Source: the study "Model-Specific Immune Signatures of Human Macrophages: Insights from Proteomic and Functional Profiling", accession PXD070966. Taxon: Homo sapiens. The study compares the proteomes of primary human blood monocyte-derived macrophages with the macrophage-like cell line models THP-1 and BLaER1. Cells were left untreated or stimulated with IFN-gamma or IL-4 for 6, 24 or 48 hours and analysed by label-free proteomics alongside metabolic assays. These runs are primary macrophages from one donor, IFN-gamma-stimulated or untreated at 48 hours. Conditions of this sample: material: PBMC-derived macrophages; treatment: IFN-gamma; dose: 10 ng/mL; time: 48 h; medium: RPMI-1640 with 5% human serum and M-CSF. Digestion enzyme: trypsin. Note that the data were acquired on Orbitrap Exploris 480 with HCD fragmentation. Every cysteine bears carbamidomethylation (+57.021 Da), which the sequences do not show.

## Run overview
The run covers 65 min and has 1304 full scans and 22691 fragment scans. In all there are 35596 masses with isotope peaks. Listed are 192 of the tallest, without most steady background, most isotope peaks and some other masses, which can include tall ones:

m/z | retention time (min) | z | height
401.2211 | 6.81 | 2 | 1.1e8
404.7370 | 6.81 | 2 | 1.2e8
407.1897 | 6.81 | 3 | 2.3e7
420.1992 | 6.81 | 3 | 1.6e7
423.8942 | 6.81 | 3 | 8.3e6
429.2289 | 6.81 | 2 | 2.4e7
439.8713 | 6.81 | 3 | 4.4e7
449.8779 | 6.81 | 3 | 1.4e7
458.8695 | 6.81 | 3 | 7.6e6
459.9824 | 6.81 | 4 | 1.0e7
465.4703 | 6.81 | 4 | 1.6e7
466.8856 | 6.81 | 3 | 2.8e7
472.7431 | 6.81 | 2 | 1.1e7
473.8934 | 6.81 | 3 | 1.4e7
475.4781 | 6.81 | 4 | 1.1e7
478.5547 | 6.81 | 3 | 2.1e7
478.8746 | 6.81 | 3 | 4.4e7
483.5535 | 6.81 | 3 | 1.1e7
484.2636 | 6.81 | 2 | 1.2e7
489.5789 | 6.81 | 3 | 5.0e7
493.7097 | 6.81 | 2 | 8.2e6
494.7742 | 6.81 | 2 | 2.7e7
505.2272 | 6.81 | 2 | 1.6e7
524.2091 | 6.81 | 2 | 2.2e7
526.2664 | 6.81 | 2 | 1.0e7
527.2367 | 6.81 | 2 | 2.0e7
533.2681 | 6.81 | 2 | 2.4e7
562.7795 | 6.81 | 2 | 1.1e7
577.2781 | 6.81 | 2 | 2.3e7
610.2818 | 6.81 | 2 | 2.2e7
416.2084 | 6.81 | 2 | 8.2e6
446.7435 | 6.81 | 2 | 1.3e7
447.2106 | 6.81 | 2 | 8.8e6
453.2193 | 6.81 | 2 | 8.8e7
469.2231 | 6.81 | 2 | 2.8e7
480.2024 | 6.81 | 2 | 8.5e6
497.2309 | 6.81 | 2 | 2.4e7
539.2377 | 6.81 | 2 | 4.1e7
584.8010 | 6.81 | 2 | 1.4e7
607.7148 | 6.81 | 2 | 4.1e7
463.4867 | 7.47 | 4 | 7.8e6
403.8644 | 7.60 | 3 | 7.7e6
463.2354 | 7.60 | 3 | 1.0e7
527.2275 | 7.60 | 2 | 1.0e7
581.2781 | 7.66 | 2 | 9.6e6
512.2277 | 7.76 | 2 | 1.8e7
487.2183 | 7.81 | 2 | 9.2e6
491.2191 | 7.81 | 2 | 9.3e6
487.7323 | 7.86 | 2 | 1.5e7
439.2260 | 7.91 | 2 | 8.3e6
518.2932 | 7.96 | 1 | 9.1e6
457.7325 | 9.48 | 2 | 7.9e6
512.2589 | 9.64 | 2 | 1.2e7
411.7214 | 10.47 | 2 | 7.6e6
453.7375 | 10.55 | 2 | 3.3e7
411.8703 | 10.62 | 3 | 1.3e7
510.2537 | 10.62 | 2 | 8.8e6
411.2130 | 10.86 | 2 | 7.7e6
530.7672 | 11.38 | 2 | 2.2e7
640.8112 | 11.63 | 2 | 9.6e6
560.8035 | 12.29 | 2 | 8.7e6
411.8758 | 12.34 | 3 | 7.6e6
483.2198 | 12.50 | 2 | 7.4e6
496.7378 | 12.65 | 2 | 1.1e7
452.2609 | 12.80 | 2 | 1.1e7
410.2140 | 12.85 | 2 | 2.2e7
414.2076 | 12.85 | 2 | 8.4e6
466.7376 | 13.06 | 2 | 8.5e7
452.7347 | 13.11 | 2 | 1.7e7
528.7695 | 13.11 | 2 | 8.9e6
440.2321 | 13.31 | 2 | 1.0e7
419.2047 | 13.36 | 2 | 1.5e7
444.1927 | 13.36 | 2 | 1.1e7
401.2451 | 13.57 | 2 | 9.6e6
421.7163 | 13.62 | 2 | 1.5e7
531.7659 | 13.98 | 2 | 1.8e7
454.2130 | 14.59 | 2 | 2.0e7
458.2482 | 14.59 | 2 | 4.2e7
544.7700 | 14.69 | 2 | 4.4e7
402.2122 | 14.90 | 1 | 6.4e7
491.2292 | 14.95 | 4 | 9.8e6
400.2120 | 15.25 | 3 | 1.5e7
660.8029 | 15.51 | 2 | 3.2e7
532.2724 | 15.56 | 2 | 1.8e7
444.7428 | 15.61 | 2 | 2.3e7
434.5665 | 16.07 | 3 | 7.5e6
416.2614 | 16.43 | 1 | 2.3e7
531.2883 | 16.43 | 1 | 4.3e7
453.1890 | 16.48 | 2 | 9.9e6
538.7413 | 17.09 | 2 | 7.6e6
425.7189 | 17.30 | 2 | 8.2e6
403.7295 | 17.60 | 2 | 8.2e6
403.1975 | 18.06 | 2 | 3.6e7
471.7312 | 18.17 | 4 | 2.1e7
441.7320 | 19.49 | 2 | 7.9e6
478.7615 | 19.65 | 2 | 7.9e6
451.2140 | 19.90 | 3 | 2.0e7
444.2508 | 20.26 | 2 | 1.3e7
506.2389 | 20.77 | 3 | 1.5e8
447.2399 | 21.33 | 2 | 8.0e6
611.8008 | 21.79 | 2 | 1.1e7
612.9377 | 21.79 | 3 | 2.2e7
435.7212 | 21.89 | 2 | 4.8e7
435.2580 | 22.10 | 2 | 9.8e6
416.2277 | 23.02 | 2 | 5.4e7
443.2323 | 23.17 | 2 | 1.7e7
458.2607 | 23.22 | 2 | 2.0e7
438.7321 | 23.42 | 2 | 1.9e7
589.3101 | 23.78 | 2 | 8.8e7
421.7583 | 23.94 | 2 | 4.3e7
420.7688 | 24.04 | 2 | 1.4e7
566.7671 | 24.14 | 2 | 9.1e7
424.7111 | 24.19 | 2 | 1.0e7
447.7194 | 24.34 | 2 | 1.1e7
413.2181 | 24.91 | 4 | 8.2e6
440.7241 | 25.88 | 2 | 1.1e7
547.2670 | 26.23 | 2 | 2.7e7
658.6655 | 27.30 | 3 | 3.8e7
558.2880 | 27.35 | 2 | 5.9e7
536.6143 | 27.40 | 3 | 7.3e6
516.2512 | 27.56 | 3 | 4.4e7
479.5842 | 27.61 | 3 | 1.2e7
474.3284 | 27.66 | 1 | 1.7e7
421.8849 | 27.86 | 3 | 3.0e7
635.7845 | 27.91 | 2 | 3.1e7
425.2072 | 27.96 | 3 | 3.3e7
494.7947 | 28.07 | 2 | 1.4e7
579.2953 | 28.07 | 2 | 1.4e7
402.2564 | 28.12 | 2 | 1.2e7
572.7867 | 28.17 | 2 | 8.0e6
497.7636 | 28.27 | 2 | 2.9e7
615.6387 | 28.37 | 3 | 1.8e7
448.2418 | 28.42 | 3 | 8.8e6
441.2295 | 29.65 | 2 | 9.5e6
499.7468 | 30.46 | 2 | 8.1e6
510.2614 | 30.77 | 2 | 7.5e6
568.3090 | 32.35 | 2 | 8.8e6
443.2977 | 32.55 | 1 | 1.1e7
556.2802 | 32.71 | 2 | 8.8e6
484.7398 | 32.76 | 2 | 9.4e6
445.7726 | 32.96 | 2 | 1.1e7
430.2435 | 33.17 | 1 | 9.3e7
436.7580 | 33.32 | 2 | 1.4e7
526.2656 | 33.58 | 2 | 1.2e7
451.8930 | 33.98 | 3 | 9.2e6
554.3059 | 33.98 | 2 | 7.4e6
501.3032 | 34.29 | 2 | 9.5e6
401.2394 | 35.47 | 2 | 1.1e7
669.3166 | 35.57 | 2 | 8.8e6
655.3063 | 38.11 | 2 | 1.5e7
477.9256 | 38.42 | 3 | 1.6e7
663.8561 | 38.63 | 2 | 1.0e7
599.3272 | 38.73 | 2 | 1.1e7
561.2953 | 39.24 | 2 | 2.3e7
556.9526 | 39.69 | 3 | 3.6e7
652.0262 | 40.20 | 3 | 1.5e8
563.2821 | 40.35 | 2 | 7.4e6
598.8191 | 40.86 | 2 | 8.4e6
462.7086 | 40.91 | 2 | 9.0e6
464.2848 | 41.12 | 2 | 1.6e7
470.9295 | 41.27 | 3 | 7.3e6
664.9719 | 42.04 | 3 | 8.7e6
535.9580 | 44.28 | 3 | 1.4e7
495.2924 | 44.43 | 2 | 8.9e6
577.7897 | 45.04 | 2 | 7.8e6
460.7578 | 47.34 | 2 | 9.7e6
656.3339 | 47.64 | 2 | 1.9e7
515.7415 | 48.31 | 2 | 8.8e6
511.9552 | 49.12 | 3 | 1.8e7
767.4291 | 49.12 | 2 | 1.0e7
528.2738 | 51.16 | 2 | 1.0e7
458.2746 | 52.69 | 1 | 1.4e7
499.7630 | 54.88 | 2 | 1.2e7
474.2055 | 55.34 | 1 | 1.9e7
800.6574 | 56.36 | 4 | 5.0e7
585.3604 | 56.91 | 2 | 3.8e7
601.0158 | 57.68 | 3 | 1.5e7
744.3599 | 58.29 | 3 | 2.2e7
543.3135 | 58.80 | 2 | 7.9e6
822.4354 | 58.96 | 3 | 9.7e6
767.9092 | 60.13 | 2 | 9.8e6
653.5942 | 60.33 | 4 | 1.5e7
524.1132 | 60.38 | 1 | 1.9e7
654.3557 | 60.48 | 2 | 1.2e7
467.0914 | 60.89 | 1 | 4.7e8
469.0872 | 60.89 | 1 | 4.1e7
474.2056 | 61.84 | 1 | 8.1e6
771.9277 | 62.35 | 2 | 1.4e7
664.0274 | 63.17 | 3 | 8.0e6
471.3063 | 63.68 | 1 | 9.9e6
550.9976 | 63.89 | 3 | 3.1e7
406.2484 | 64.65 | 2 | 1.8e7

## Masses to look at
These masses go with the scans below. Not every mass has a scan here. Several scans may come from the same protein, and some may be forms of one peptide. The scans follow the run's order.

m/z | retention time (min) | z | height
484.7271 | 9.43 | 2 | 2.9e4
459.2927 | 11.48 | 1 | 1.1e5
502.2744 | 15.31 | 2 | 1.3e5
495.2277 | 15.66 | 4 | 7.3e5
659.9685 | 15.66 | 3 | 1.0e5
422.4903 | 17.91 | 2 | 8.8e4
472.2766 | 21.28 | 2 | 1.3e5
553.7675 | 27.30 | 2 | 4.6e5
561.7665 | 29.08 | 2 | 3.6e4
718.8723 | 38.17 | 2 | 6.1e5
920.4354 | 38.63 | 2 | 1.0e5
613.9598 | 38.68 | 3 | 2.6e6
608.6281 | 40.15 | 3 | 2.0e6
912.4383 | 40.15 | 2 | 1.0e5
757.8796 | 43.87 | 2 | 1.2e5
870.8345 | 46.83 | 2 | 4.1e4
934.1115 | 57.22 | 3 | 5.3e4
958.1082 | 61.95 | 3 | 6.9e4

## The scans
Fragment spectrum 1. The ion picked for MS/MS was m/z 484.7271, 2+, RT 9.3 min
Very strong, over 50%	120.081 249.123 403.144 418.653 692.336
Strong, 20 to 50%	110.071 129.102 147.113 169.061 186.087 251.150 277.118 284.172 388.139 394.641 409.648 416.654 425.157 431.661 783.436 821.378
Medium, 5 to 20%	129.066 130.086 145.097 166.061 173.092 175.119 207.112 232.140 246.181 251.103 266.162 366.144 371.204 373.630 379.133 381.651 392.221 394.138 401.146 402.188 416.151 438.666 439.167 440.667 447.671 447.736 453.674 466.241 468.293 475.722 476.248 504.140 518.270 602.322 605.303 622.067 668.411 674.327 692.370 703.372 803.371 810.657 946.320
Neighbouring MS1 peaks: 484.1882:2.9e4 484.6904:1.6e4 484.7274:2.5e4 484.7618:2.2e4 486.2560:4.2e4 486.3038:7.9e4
Fragment assignments: 147.11 is y1; 284.17 is y2; 371.20 is y3; 518.27 is y4; 605.30 is y5; 692.34 is y6; 821.38 is y7; 277.12 is b2; 129.10 is y1-H2O; 130.09 is y1-NH3; 266.16 is y2-H2O; 674.33 is y6-H2O; 803.37 is y7-H2O; 402.19 is y7-H2O^2; 249.12 is a2; 475.72 is prec-H2O^2; 110.07 is imm H; 120.08 is imm F
Suggested sequence: FESSFSHK [0.99]

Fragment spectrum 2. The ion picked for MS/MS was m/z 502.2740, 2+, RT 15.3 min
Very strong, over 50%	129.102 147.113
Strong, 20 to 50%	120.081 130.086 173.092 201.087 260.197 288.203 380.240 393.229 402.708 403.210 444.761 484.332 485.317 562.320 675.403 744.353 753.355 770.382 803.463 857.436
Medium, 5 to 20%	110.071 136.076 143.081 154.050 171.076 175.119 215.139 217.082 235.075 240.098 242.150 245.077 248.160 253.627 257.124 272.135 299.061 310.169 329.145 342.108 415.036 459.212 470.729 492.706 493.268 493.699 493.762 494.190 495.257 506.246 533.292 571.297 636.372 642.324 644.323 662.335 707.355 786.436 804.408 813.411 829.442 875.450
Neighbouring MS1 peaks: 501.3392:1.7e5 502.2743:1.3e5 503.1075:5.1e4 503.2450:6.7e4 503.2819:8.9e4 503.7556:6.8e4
Fragment assignments: 147.11 is y1; 260.20 is y2; 562.32 is y5; 675.40 is y6; 803.46 is y7; 201.09 is b2; 329.15 is b3; 744.35 is b7; 857.44 is b8; 129.10 is y1-H2O; 130.09 is y1-NH3; 786.44 is y7-NH3; 393.23 is y7-H2O^2; 173.09 is a2; 829.44 is a8; 493.27 is prec-H2O^2; 493.76 is prec-NH3^2
Suggested sequence: AEQLSNTLK [0.99]
Likely also present: HPPAPAEPSSDLASK [z=3] - 403.21 is b4; 533.29 is y5; 571.30 is b6; 707.36 is y7; 804.41 is y8

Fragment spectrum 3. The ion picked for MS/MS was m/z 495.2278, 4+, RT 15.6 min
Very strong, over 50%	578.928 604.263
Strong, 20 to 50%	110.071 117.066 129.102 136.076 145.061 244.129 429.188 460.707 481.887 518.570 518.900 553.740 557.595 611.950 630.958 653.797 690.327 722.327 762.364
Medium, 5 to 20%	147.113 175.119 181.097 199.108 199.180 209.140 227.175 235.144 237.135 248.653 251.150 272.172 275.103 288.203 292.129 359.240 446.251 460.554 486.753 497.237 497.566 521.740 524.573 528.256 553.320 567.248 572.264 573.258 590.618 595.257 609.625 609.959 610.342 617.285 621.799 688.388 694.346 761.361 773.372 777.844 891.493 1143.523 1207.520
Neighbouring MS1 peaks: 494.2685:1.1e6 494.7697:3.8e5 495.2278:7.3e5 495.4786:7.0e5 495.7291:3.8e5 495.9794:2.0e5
Fragment assignments: 175.12 is y1; 288.20 is y2; 359.24 is y3; 248.65 is y4^2; 553.32 is y5; 610.34 is y6; 773.37 is y7; 460.71 is y8^2; 553.74 is y10^2; 1207.52 is y11; 604.26 is y11^2; 653.80 is y12^2; 722.33 is y13^2; 481.89 is y13^3; 524.57 is y14^3; 578.93 is y15^3; 611.95 is y16^3; 630.96 is y17^3; 145.06 is b2; 244.13 is b3; 521.74 is y10-CH4SO^2; 1143.52 is y11-CH4SO; 572.26 is y11-CH4SO^2; 595.26 is y11-H2O^2; 621.80 is y12-CH4SO^2; 690.33 is y13-CH4SO^2; 777.84 is y14-NH3^2; 117.07 is a2; 209.14 is int. HV-CO; 237.14 is int. HV; 292.13 is int. YQ; 429.19 is int. YQH; 528.26 is int. VYQH; 110.07 is imm H; 136.08 is imm Y
Suggested sequence: SGVYQHVTGEM[Oxidation]M[Dioxidation]GGHAIR [0.90]

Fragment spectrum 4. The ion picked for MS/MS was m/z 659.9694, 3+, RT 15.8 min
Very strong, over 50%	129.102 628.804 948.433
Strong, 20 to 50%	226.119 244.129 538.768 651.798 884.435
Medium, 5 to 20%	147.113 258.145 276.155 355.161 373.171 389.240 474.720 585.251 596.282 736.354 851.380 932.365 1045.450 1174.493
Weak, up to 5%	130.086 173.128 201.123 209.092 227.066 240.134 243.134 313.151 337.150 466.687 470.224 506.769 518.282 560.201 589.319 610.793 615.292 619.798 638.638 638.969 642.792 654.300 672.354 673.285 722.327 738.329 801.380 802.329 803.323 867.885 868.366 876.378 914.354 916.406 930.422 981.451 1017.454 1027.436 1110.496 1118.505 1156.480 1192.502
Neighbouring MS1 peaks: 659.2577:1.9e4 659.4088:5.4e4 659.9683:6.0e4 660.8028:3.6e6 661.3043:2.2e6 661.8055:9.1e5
Fragment assignments: -
Suggested sequence: not identified

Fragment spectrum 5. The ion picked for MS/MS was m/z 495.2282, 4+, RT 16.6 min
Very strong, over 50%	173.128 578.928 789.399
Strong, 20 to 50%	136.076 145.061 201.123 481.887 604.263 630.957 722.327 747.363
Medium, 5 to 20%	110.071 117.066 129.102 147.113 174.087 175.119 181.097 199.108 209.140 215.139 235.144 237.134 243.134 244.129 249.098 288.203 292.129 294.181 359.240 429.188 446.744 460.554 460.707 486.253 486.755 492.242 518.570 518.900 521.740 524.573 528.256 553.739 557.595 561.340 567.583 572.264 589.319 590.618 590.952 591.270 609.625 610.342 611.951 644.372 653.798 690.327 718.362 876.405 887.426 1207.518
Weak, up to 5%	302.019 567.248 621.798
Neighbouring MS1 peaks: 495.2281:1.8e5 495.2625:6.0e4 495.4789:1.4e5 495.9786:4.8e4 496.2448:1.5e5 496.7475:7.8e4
The same precursor as scan 3. A modification may sit on another residue here, which would move the fragments between the two sites. Recurring here: that scan's y11^2, y12^2, y13^2, y13^3, y14^3, y15^3, y16^3 and y17^3.
Fragment assignments: 175.12 is y1; 288.20 is y2; 359.24 is y3; 610.34 is y6; 460.71 is y8^2; 553.74 is y10^2; 1207.52 is y11; 604.26 is y11^2; 653.80 is y12^2; 722.33 is y13^2; 481.89 is y13^3; 524.57 is y14^3; 578.93 is y15^3; 611.95 is y16^3; 630.96 is y17^3; 145.06 is b2; 244.13 is b3; 521.74 is y10-CH4SO^2; 572.26 is y11-CH4SO^2; 621.80 is y12-CH4SO^2; 690.33 is y13-CH4SO^2; 117.07 is a2; 429.19 is int. YQH; 528.26 is int. VYQH; 110.07 is imm H; 136.08 is imm Y
Suggested sequence: SGVYQHVTGEM[Dioxidation]M[Oxidation]GGHAIR [0.90]

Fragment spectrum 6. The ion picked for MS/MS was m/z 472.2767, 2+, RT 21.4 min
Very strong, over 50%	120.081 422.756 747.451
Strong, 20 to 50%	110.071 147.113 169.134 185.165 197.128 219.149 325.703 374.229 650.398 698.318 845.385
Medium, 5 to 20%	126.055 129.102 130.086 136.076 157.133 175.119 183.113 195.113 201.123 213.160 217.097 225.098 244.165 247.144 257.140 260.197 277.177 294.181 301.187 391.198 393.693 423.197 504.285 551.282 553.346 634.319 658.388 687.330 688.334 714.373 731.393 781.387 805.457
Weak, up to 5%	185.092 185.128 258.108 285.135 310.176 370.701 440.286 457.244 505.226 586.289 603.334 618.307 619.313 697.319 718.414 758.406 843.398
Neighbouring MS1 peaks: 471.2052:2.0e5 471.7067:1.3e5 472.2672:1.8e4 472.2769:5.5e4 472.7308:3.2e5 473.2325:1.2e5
Fragment assignments: 147.11 is y1; 603.33 is y5; 731.39 is y6; 213.16 is b2; 129.10 is y1-H2O; 130.09 is y1-NH3; 714.37 is y6-NH3; 185.17 is a2
Suggested sequence: VIQEIVDK [0.90]

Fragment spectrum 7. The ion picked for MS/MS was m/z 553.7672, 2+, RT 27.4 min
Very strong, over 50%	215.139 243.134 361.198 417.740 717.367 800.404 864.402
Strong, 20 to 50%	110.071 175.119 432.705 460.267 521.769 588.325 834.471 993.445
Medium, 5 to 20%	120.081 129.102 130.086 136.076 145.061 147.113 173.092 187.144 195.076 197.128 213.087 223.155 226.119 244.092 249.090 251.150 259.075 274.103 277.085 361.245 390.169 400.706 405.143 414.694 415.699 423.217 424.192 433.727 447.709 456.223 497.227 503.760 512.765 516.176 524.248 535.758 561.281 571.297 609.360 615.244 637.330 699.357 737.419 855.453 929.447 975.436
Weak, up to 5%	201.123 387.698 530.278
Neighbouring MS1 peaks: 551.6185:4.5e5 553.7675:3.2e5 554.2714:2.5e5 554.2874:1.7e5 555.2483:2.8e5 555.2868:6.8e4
Fragment assignments: 175.12 is y1; 361.20 is y2; 460.27 is y3; 588.33 is y4; 717.37 is y5; 864.40 is y6; 432.71 is y6^2; 993.45 is y7; 497.23 is y7^2; 243.13 is b2; 390.17 is b3; 571.30 is y4-NH3; 699.36 is y5-H2O; 800.40 is y6-CH4SO; 400.71 is y6-CH4SO^2; 424.19 is y6-NH3^2; 929.45 is y7-CH4SO; 975.44 is y7-H2O; 215.14 is a2; 521.77 is prec-CH4SO^2; 249.09 is int. EM[Oxidation]-CO; 259.08 is int. EM[Oxidation]-H2O; 277.09 is int. EM[Oxidation]; 405.14 is int. M[Oxidation]EQ
Suggested sequence: LEM[Oxidation]EQVWR [0.99]

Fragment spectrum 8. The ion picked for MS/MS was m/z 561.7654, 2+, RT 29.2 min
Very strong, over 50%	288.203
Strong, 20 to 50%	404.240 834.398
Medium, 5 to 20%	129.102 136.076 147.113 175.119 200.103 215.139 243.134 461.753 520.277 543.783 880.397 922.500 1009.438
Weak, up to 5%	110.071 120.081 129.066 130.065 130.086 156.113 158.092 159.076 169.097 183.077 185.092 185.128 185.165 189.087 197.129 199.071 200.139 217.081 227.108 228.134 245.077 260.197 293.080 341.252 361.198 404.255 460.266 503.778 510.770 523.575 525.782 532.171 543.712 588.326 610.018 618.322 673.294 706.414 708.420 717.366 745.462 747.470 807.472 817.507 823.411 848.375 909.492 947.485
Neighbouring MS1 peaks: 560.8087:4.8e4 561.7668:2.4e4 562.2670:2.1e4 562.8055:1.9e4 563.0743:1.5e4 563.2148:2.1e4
Relative to scan 7, this peptide measures about 16.00 Da heavier. Shared peaks include that scan's b2, y1, y2, y3, y4 and y5. Shifted by that mass: scan 7's y6 to 880.40, y7 to 1009.44.
Fragment assignments: 175.12 is y1; 361.20 is y2; 460.27 is y3; 588.33 is y4; 717.37 is y5; 880.40 is y6; 1009.44 is y7; 243.13 is b2; 158.09 is y1-NH3; 215.14 is a2
Suggested sequence: LEM[Dioxidation]EQVWR [0.90]

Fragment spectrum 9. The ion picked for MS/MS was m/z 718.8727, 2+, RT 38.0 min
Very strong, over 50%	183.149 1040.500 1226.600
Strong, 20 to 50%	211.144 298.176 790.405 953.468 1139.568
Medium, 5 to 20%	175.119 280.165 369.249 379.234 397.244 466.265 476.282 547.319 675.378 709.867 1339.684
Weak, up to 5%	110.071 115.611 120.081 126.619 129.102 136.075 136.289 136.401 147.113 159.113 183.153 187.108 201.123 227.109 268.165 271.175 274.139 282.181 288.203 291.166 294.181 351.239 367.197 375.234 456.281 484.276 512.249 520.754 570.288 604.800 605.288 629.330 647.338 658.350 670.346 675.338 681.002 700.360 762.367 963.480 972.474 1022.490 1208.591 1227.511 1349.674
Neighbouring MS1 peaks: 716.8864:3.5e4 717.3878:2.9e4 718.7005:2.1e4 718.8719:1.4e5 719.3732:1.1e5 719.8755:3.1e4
Fragment assignments: 175.12 is y1; 288.20 is y2; 375.23 is y3; 476.28 is y4; 547.32 is y5; 675.38 is y6; 790.41 is y7; 953.47 is y8; 1040.50 is y9; 520.75 is y9^2; 1139.57 is y10; 570.29 is y10^2; 1226.60 is y11; 1339.68 is y12; 670.35 is y12^2; 211.14 is b2; 298.18 is b3; 397.24 is b4; 484.28 is b5; 647.34 is b6; 762.37 is b7; 271.18 is y2-NH3; 658.35 is y6-NH3; 1022.49 is y9-H2O; 1208.59 is y11-H2O; 604.80 is y11-H2O^2; 605.29 is y11-NH3^2; 280.17 is b3-H2O; 379.23 is b4-H2O; 466.27 is b5-H2O; 629.33 is b6-H2O; 183.15 is a2; 369.25 is a4; 456.28 is a5; 709.87 is prec-H2O^2; 159.11 is int. SV-CO; 187.11 is int. SV; 201.12 is int. LS; 274.14 is int. SVS; 136.08 is imm Y
Suggested sequence: PLSVSYDQATSLR [0.99]

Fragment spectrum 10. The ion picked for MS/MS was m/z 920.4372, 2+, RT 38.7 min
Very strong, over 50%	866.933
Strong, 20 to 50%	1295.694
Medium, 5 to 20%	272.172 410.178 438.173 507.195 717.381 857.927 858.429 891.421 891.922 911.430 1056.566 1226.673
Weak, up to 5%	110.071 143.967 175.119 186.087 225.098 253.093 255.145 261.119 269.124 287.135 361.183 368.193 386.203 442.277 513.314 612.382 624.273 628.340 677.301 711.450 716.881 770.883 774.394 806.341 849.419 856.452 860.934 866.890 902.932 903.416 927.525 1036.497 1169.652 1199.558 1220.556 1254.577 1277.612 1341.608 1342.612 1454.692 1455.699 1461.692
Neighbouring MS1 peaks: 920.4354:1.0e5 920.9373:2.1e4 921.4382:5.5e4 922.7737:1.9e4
Fragment assignments: 175.12 is y1; 272.17 is y2; 442.28 is y4; 513.31 is y5; 612.38 is y6; 711.45 is y7; 927.53 is y9; 1056.57 is y10; 1169.65 is y11; 1226.67 is y12; 891.92 is y16^2; 186.09 is b2; 255.15 is y2-NH3; 911.43 is prec-H2O^2; 110.07 is imm H
Suggested sequence: GQDH[Oxidation]CGIESEVVAGIPR [0.70]

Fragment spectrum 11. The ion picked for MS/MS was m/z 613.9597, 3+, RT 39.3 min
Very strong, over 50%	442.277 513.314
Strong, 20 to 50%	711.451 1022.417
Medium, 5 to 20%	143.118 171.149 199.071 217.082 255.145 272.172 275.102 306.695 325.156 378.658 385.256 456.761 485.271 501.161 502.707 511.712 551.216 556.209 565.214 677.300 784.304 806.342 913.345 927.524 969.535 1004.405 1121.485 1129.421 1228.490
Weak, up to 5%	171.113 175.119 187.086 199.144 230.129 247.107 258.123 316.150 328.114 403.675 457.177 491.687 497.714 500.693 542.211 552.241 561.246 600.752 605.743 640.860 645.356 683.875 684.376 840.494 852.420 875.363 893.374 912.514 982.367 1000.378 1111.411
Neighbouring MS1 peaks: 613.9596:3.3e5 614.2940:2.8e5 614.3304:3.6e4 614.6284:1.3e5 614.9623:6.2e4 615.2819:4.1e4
Fragment assignments: 175.12 is y1; 272.17 is y2; 385.26 is y3; 442.28 is y4; 513.31 is y5; 306.70 is y6^2; 711.45 is y7; 840.49 is y8; 927.52 is y9; 784.30 is b7; 913.35 is b8; 457.18 is b8^2; 1000.38 is b9; 500.69 is b9^2; 1129.42 is b10; 565.21 is b10^2; 1228.49 is b11; 255.15 is y2-NH3; 982.37 is b9-H2O; 491.69 is b9-H2O^2; 1111.41 is b10-H2O; 556.21 is b10-H2O^2; 605.74 is b11-H2O^2; 143.12 is int. GI-CO; 171.11 is int. GI; 171.15 is int. VV-CO; 199.07 is int. ES-H2O; 199.14 is int. VV; 217.08 is int. ES; 316.15 is int. SEV
Suggested sequence: GQDH[Oxidation]CGIESEVVAGIPR [0.65]

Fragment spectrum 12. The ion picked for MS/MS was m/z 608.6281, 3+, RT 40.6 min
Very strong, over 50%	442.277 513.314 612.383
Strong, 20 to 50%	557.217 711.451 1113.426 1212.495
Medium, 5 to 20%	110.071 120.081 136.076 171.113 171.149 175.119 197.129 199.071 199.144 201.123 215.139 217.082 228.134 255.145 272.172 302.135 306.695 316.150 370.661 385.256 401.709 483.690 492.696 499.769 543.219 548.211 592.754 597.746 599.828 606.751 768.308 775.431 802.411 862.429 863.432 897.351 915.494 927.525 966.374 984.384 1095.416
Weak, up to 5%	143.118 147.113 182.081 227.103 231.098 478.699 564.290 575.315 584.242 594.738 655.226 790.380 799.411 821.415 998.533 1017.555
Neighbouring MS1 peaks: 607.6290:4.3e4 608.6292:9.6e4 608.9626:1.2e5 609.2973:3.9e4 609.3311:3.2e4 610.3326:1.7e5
Fragment assignments: 175.12 is y1; 272.17 is y2; 385.26 is y3; 442.28 is y4; 513.31 is y5; 612.38 is y6; 306.70 is y6^2; 711.45 is y7; 927.53 is y9; 655.23 is b6; 768.31 is b7; 897.35 is b8; 984.38 is b9; 492.70 is b9^2; 1113.43 is b10; 557.22 is b10^2; 1212.50 is b11; 606.75 is b11^2; 255.15 is y2-NH3; 966.37 is b9-H2O; 483.69 is b9-H2O^2; 1095.42 is b10-H2O; 548.21 is b10-H2O^2; 597.75 is b11-H2O^2; 143.12 is int. GI-CO; 171.11 is int. GI; 171.15 is int. VV-CO; 199.07 is int. ES-H2O; 199.14 is int. VV; 217.08 is int. ES; 228.13 is int. VAG; 316.15 is int. SEV; 110.07 is imm H
Suggested sequence: GQDHCGIESEVVAGIPR [0.99]

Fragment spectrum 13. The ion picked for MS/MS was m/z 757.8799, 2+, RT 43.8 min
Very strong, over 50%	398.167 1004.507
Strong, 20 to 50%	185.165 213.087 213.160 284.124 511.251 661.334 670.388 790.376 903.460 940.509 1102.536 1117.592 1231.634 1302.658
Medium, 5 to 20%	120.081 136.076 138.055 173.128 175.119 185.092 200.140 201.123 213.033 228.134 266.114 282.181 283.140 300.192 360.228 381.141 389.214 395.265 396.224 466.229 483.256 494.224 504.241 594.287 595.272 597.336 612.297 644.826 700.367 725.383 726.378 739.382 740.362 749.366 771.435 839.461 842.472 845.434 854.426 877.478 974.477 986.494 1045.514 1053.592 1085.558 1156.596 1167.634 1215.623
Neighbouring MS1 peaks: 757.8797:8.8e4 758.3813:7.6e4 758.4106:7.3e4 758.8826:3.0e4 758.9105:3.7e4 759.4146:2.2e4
Fragment assignments: 175.12 is y1; 661.33 is y5; 790.38 is y6; 903.46 is y7; 1004.51 is y8; 1117.59 is y9; 1231.63 is y10; 700.37 is y12^2; 213.09 is b2; 284.12 is b3; 398.17 is b4; 511.25 is b5; 612.30 is b6; 725.38 is b7; 854.43 is b8; 597.34 is y5-CH4SO; 726.38 is y6-CH4SO; 839.46 is y7-CH4SO; 940.51 is y8-CH4SO; 986.49 is y8-H2O; 1053.59 is y9-CH4SO; 1167.63 is y10-CH4SO; 266.11 is b3-H2O; 381.14 is b4-NH3; 494.22 is b5-NH3; 594.29 is b6-H2O; 595.27 is b6-NH3; 185.09 is a2; 483.26 is a5; 749.37 is prec-NH3^2; 200.14 is int. NI-CO; 228.13 is int. NI; 283.14 is int. PAN; 396.22 is int. PANI
Suggested sequence: DPANITLEPM[Oxidation]EIR [0.90]; alternatively DPANITLEP[Oxidation]MEIR [0.10]
The site of the modification is ambiguous.

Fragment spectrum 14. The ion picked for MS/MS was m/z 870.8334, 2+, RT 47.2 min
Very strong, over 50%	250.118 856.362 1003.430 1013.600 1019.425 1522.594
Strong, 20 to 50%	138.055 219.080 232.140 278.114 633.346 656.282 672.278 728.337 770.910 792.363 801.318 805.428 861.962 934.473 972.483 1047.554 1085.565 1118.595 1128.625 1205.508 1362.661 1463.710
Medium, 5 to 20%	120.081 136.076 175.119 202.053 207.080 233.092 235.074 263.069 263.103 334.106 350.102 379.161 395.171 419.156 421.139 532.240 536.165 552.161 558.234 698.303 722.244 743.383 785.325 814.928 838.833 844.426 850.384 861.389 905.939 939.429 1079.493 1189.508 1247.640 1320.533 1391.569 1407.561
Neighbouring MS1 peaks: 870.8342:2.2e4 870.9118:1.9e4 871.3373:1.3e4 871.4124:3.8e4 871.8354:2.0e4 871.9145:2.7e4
Fragment assignments: 175.12 is y1; 232.14 is y2; 656.28 is y5; 785.33 is y6; 856.36 is y7; 1003.43 is y8; 1189.51 is y9; 1391.57 is y11; 235.07 is b2; 350.10 is b3; 552.16 is b5; 792.36 is y7-CH4SO; 939.43 is y8-CH4SO; 207.08 is a2; 838.83 is prec-CH4SO^2; 120.08 is imm F; 136.08 is imm Y
Suggested sequence: AM[Dioxidation]DSDWFAENYM[Oxidation]GR [0.85]

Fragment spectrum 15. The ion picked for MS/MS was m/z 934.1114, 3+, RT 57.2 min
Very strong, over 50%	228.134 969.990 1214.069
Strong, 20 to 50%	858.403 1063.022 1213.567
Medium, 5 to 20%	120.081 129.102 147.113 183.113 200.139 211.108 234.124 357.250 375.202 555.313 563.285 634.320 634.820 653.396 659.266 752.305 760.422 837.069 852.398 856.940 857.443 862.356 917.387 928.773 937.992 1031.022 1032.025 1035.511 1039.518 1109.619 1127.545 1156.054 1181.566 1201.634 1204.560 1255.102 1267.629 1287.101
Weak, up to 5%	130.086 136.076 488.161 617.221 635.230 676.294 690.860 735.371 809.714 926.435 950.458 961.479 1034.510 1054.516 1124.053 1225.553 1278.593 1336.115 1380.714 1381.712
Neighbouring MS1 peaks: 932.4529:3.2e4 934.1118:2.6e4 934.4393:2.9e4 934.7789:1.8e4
Fragment assignments: 147.11 is y1; 357.25 is y3; 653.40 is y6; 1109.62 is y9; 555.31 is y9^2; 856.94 is y14^2; 969.99 is y16^2; 1034.51 is y17^2; 1063.02 is y18^2; 1127.55 is y19^2; 1156.05 is y20^2; 1213.57 is y21^2; 1287.10 is y22^2; 858.40 is y22^3; 228.13 is b2; 375.20 is b3; 676.29 is b6; 862.36 is b8; 129.10 is y1-H2O; 130.09 is y1-NH3; 937.99 is y16-CH4SO^2; 961.48 is y16-NH3^2; 1031.02 is y18-CH4SO^2; 1054.52 is y18-NH3^2; 1124.05 is y20-CH4SO^2; 1181.57 is y21-CH4SO^2; 1204.56 is y21-H2O^2; 1255.10 is y22-CH4SO^2; 1278.59 is y22-NH3^2; 211.11 is b2-NH3; 659.27 is b6-NH3; 200.14 is a2; 120.08 is imm F; 857.44 is y14^2 M+1; 1214.07 is y21^2 M+1
Suggested sequence: LNFN[Deamidated]GEGEPEELM[Oxidation]VDNWRPAQPLK [0.98]

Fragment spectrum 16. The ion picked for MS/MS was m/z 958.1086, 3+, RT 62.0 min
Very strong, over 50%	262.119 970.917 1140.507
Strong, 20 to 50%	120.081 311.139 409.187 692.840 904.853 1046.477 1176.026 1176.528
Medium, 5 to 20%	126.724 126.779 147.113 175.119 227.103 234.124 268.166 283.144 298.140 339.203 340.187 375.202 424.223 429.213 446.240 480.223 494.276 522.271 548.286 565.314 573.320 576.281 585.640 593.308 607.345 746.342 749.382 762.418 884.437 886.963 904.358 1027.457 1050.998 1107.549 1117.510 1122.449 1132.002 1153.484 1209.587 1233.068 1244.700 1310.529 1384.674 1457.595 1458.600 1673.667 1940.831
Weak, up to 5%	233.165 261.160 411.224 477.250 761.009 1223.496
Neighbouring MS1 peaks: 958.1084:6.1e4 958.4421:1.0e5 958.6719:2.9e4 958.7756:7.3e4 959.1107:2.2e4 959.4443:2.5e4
Fragment assignments: 175.12 is y1; 1122.45 is y10; 1223.50 is y11; 1310.53 is y12; 1457.60 is y13; 1673.67 is y15; 1940.83 is y18; 970.92 is y18^2; 1027.46 is y19^2; 1140.51 is y21^2; 1176.03 is y22^2; 262.12 is b2; 409.19 is b3; 522.27 is b4; 593.31 is b5; 1132.00 is y21-NH3^2; 576.28 is b5-NH3; 234.12 is a2; 494.28 is a4; 565.31 is a5; 227.10 is int. PE; 233.17 is int. FL-CO; 261.16 is int. FL; 268.17 is int. PAV; 298.14 is int. APE; 340.19 is int. PEL; 375.20 is int. NFL; 411.22 is int. LAPE; 446.24 is int. NFLA; 607.35 is int. PELPAV; 120.08 is imm F; 1176.53 is y22^2 M+1; 1458.60 is y13 M+1
Suggested sequence: FNFLAPELPAVSEFSTSETM[Oxidation]GH[Oxidation]SADR [0.35]

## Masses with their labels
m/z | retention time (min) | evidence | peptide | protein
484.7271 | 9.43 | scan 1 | FESSFSHK | UBA6
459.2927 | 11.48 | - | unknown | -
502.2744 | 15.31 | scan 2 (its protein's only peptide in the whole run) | AEQLSNTLK | AOAH (rests on one peptide)
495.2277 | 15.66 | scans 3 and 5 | SGVYQHVTGEM[Oxidation]M[Dioxidation]GGHAIR | CTSB
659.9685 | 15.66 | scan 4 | unknown | -
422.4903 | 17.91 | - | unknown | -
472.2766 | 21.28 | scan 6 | VIQEIVDK | FXR1 (or a close relative)
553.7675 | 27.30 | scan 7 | LEM[Oxidation]EQVWR | MAN2B1
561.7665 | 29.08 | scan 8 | LEM[Dioxidation]EQVWR | MAN2B1
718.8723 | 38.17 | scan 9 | PLSVSYDQATSLR | CA2
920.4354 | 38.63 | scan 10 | GQDH[Oxidation]CGIESEVVAGIPR (uncertain) | CTSB, if the peptide is right
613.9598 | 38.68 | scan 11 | GQDH[Oxidation]CGIESEVVAGIPR (uncertain) | CTSB, if the peptide is right
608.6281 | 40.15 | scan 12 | GQDHCGIESEVVAGIPR | CTSB
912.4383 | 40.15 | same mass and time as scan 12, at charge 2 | GQDHCGIESEVVAGIPR | CTSB
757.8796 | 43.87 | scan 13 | DPANITLEPM[Oxidation]EIR (site uncertain) | MAN2B1
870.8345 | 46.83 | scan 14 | AM[Dioxidation]DSDWFAENYM[Oxidation]GR | HADHB
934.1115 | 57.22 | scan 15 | LNFN[Deamidated]GEGEPEELM[Oxidation]VDNWRPAQPLK | CA2
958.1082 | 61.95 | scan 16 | FNFLAPELPAVSEFSTSETM[Oxidation]GH[Oxidation]SADR (only a guess) | HADHB, if the peptide is right

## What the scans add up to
- Scans 3, 5 and 12: 2 peptides of Cathepsin B (CTSB, P07858). These scans cover residues 264-281 and 315-331 of its 339 residues. Scans 10 and 11 may belong here too.
- Scans 7, 8 and 13: 2 peptides of Lysosomal alpha-mannosidase (MAN2B1, O00754). These scans cover residues 233-240 and 986-998 of its 1011 residues.
- Scans 9 and 15: 2 peptides of Carbonic anhydrase 2 (CA2, P00918). These scans cover residues 46-58 and 228-251 of its 260 residues.